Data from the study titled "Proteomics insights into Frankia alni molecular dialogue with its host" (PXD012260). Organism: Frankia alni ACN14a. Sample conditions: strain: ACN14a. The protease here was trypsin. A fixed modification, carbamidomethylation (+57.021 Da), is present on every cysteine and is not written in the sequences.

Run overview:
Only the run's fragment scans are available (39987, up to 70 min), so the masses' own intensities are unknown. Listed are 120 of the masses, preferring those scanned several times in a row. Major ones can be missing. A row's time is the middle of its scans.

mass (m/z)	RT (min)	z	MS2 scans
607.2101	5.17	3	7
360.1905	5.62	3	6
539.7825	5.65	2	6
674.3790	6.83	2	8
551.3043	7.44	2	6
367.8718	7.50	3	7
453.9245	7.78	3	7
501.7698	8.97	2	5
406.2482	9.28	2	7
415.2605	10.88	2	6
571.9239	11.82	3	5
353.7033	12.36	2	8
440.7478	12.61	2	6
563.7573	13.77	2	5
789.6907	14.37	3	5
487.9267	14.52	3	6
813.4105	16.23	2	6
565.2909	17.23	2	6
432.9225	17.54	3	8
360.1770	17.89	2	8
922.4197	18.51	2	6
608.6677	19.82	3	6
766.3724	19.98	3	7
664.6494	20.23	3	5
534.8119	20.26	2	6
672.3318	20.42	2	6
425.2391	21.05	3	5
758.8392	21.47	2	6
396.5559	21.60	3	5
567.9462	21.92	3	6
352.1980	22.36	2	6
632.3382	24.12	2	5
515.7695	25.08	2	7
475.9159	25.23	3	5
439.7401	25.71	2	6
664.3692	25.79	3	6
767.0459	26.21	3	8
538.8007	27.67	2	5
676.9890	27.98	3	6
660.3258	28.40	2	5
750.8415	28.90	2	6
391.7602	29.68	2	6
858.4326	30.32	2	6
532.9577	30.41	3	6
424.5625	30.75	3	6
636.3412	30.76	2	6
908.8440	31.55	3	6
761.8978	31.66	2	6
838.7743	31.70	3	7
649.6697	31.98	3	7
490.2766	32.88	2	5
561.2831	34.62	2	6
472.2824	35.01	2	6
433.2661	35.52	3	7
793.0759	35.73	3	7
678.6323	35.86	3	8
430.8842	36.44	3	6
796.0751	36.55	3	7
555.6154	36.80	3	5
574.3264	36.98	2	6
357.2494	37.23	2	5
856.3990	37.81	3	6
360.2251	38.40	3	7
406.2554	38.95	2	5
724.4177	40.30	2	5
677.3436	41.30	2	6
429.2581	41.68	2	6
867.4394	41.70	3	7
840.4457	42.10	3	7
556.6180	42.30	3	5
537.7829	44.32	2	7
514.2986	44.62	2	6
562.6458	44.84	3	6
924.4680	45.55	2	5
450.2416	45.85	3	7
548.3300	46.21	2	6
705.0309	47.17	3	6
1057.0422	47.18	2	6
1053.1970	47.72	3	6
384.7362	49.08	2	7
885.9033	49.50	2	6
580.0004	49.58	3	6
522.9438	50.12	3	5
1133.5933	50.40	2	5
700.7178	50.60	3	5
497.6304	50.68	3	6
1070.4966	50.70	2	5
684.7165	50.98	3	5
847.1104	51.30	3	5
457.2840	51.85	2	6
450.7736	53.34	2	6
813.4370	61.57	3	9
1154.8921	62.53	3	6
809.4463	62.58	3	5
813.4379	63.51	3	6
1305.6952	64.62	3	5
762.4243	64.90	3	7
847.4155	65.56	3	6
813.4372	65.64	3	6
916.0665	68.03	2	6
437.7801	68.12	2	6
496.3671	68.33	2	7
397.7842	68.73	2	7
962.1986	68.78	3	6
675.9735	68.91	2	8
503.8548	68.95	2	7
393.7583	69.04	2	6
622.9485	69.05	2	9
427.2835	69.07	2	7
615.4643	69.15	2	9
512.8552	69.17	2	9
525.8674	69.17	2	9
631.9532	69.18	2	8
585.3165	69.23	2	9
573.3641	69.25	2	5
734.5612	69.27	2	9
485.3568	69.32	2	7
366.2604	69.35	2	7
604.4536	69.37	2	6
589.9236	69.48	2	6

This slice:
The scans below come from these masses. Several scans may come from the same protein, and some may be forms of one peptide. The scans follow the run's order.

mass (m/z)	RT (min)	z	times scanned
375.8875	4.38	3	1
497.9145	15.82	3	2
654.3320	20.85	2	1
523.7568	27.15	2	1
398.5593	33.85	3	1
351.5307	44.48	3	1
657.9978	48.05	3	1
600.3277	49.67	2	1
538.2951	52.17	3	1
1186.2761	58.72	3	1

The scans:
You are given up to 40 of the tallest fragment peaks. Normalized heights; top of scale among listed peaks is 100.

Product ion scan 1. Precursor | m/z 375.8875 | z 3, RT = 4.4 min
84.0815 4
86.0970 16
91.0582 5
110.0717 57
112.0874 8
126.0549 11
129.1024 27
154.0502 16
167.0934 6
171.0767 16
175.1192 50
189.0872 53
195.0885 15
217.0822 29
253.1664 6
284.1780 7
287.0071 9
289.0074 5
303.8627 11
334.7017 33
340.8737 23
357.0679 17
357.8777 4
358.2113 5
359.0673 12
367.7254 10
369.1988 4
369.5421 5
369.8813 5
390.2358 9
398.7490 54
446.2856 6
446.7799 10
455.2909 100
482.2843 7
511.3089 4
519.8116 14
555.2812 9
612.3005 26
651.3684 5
Annotation:
84.0815,imm(K-17)
86.0970,imm(L/I)
110.0717,imm(H)
112.0874,imm(R-17)
175.1192,y1
189.0872,a2
217.0822,b2
284.1780,y4(2+)
303.8627,y7(3+)
334.7017,y5(2+)
369.8813,parent-18(3+)
390.2358,y6-17(2+)
398.7490,y6(2+)
446.2856,y7-18(2+)
446.7799,y7-17(2+)
455.2909,y7(2+)
519.8116,y8(2+)
651.3684,y5-17
Proposed sequence: SELKTHVRR (99%)
From: Small ribosomal subunit protein bS20 (rpsT, Q0RP83)

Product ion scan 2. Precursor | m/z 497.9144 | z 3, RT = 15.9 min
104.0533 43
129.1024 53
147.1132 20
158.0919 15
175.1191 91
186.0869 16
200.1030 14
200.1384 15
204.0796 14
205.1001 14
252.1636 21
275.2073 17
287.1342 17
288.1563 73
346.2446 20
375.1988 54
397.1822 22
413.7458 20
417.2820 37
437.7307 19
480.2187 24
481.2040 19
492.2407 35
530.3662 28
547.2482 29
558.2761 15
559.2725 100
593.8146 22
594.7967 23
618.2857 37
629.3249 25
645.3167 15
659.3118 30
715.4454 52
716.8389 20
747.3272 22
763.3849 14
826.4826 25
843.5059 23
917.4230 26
Annotation:
158.0919,y1-17
175.1191,y1
287.1342,y2-17
288.1563,b4(2+)
375.1988,y3
437.7307,b7(2+)
492.2407,parent-17(3+)
547.2482,y5
558.2761,b4-17
559.2725,b10(2+)
594.7967,b11(2+)
618.2857,y6
659.3118,b12(2+)
747.3272,y7
Proposed sequence: RFRDAVEAGDAER (99%)
From: Small ribosomal subunit protein bS20 (rpsT, Q0RP83)
Another precursor seems to contribute: QSAQTMQGQLAAKK (3+), giving y1 147.1132, y2 275.2073, y3 346.2446, y4 417.2820, y5 530.3662, y7 715.4454, y8 843.5059

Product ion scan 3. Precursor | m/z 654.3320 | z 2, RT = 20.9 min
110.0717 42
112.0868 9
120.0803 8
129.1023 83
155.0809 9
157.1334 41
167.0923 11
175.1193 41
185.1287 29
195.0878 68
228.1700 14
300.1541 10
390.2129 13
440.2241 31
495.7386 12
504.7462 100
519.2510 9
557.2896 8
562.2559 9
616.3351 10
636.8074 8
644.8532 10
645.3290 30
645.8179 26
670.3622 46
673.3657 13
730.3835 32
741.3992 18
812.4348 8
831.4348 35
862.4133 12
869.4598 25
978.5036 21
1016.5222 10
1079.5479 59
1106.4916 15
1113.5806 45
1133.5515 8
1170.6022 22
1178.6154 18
Annotation:
110.0717,imm(H)
112.0868,imm(R-17)
120.0803,imm(F)
155.0809,internal-GP
167.0923,a2
175.1193,y1
195.0878,b2
557.2896,y13(2+)
645.3290,parent-18(2+)
645.8179,parent-17(2+)
670.3622,y8
741.3992,y9
812.4348,y10
869.4598,y11
1016.5222,y12
1113.5806,y13
1133.5515,b14
1170.6022,y14
Proposed sequence: HGPFGAAPAAAGGAR (99%)
From: FtsK domain-containing protein (FRAAL2279, Q0RNG0)

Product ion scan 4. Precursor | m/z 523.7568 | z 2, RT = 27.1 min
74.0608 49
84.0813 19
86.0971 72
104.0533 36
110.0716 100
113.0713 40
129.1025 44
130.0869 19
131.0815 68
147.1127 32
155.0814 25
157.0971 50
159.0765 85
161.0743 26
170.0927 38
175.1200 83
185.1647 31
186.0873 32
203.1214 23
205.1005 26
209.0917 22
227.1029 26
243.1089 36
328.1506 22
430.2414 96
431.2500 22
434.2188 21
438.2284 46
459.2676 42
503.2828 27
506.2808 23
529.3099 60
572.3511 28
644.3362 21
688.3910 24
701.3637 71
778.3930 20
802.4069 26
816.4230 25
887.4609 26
Annotation: no assignments
Proposed sequence: no peptide assigned

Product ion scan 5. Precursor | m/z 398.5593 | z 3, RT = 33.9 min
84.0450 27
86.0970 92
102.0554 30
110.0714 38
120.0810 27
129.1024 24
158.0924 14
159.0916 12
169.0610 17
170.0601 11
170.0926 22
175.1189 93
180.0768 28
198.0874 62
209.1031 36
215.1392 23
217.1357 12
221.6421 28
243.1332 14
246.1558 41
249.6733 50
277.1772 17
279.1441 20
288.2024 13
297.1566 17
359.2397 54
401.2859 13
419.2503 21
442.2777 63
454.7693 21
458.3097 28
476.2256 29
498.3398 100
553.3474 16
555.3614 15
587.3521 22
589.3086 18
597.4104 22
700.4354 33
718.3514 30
Annotation:
84.0450,imm(E-18)
86.0970,imm(L/I)
102.0554,a1
110.0714,imm(H)
158.0924,y1-17
169.0610,b2-18
175.1189,y1
209.1031,internal-AH
215.1392,internal-LE-28
243.1332,internal-LE
246.1558,y2
359.2397,y3
419.2503,y7(2+)
454.7693,y8(2+)
458.3097,y4
476.2256,b5-18
587.3521,y5
589.3086,b6-18
700.4354,y6
718.3514,b7-18
Proposed sequence: EGVAHLEVLAR (99%)
From: FtsK domain-containing protein (FRAAL2279, Q0RNG0)

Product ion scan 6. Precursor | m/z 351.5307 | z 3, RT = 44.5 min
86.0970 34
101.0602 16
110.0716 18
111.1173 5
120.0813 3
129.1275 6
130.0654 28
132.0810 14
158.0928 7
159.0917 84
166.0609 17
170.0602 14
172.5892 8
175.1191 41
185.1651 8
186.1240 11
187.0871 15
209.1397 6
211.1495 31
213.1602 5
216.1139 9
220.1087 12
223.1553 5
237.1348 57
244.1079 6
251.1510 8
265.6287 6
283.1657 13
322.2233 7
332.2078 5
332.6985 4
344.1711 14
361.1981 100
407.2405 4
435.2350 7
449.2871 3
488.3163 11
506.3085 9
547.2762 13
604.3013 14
Annotation:
86.0970,imm(L/I)
110.0716,imm(H)
158.0928,y1-17
159.0917,imm(W)
172.5892,y2-17(2+)
175.1191,y1
185.1651,internal-LV-28
209.1397,a2
213.1602,internal-LV
216.1139,internal-GW-28
223.1553,internal-HL-28
237.1348,b2
244.1079,internal-GW
251.1510,internal-HL
265.6287,y3-17(2+)
322.2233,a3
332.2078,b3-18
344.1711,y2-17
361.1981,y2
407.2405,internal-HLVG
449.2871,b4
506.3085,b5
547.2762,y3
604.3013,y4
Proposed sequence: VHLVGWWR (99%)
From: FtsK domain-containing protein (FRAAL2279, Q0RNG0)

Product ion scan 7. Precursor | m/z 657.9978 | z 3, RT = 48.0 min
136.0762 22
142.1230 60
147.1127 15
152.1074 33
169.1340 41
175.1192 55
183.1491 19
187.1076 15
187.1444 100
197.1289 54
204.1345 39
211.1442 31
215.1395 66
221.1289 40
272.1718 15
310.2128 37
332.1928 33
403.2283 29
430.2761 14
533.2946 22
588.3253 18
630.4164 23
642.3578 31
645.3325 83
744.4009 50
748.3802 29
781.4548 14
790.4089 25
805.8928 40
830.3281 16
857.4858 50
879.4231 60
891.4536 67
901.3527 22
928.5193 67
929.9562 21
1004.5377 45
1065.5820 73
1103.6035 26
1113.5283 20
Annotation:
147.1127,y1
187.1076,y2-17
187.1444,a2
197.1289,b2-18
204.1345,y2
215.1395,b2
332.1928,y4
403.2283,y5
533.2946,y12(2+)
645.3325,y8
744.4009,y9
748.3802,y16(2+)
805.8928,y17(2+)
857.4858,y10
879.4231,y18(2+)
928.5193,y11
929.9562,y19(2+)
1065.5820,y12
Proposed sequence: LTFDDDTVHALVGGQAGAGK (99%)
From: FtsK domain-containing protein (FRAAL2279, Q0RNG0)

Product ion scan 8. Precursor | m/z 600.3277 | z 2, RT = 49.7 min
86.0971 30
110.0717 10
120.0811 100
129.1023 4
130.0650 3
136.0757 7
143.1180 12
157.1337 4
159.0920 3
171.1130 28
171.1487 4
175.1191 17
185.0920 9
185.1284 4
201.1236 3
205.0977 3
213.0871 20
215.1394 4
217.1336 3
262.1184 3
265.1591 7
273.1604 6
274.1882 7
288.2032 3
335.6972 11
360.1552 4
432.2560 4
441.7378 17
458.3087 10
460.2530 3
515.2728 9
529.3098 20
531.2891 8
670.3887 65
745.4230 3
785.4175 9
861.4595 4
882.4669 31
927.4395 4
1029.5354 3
Annotation:
86.0971,imm(L/I)
120.0811,imm(F)
143.1180,a2
157.1337,internal-IA-28
171.1130,b2
175.1191,y1
185.0920,internal-PD-28
185.1284,internal-IA
213.0871,internal-PD
335.6972,y6(2+)
360.1552,internal-FPD
441.7378,y8(2+)
458.3087,y4
515.2728,y9(2+)
670.3887,y6
785.4175,y7
882.4669,y8
1029.5354,y9
Proposed sequence: VAFPDPDVIAR (99%)
From: FtsK domain-containing protein (FRAAL2279, Q0RNG0)

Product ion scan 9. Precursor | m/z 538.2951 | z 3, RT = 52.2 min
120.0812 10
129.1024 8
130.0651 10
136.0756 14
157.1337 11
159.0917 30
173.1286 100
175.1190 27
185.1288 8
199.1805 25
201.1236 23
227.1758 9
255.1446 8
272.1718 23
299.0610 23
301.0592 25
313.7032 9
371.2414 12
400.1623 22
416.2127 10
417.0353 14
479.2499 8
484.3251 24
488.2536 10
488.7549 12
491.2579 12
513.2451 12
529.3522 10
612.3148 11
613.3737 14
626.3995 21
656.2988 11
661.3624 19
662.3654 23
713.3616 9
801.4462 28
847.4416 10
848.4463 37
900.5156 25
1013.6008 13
Annotation:
120.0812,imm(F)
173.1286,a2
175.1190,y1
201.1236,b2
255.1446,y2-17
272.1718,y2
371.2414,y3
400.1623,internal-FDH
484.3251,y4
513.2451,internal-FDHL
613.3737,y5
713.3616,b6
801.4462,y7
900.5156,y8
1013.6008,y9
Proposed sequence: TVFDHLVSTEIVPR (99%)
From: HTH-type transcriptional regulator (FRAAL3260, Q0RKQ1)

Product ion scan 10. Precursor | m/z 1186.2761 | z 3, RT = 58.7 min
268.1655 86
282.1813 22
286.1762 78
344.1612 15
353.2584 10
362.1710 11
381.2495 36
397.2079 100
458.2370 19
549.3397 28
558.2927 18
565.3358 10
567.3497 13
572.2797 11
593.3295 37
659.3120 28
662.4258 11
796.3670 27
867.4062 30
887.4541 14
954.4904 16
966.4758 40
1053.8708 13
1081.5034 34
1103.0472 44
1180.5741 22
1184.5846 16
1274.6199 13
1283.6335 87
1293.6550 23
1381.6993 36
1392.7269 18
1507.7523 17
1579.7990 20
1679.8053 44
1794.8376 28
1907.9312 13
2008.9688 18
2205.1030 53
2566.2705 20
Annotation:
268.1655,b3-18
282.1813,internal-LPA
286.1762,b3
344.1612,y3-17
362.1710,internal-PTY
381.2495,b4-18
397.2079,internal-PAID
458.2370,y4
549.3397,b6-18
558.2927,internal-PVPTY
567.3497,b6
572.2797,y5
593.3295,internal-PAIDPV
659.3120,y6
662.4258,b7-18
796.3670,y7
867.4062,y8
966.4758,y9
1081.5034,y10
1103.0472,y21(2+)
1180.5741,y11
1184.5846,y22(2+)
1274.6199,y24-18(2+)
1283.6335,y24(2+)
1293.6550,y12
1381.6993,y26(2+)
1392.7269,y13
1507.7523,y14
1579.7990,y30(2+)
1679.8053,y16
1794.8376,y17
1907.9312,y18
2008.9688,y19
2205.1030,y21
2566.2705,y24
Proposed sequence: ALTLPAIDPVPTYPVTIDGDDVLVDVAHSNPERG (99%)
From: Dioxygenase ferredoxin subunit (FRAAL4561, Q0RH31)

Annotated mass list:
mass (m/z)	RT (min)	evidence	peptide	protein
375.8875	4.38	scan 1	SELKTHVRR	rpsT
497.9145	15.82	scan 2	RFRDAVEAGDAER	rpsT
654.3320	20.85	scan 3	HGPFGAAPAAAGGAR	FtsK domain-containing protein (Q0RNG0)
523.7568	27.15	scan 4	unassigned	-
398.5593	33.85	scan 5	EGVAHLEVLAR	FtsK domain-containing protein (Q0RNG0)
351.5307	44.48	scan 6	VHLVGWWR	FtsK domain-containing protein (Q0RNG0)
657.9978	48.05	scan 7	LTFDDDTVHALVGGQAGAGK	FtsK domain-containing protein (Q0RNG0)
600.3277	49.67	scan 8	VAFPDPDVIAR	FtsK domain-containing protein (Q0RNG0)
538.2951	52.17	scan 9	TVFDHLVSTEIVPR	HTH-type transcriptional regulator (Q0RKQ1)
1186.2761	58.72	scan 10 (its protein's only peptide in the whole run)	ALTLPAIDPVPTYPVTIDGDDVLVDVAHSNPERG	Dioxygenase ferredoxin subunit (Q0RH31) (rests on one peptide)

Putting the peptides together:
- Scans 1 and 2: 2 peptides of Small ribosomal subunit protein bS20 (rpsT, Q0RP83). These scans cover residues 40-60 of its 103 residues.
- Scans 3, 5, 6, 7 and 8: 5 peptides of FtsK domain-containing protein (FRAAL2279, Q0RNG0). These scans cover residues 83-97, 423-442, 564-574, 660-670 and 973-980 of its 1051 residues.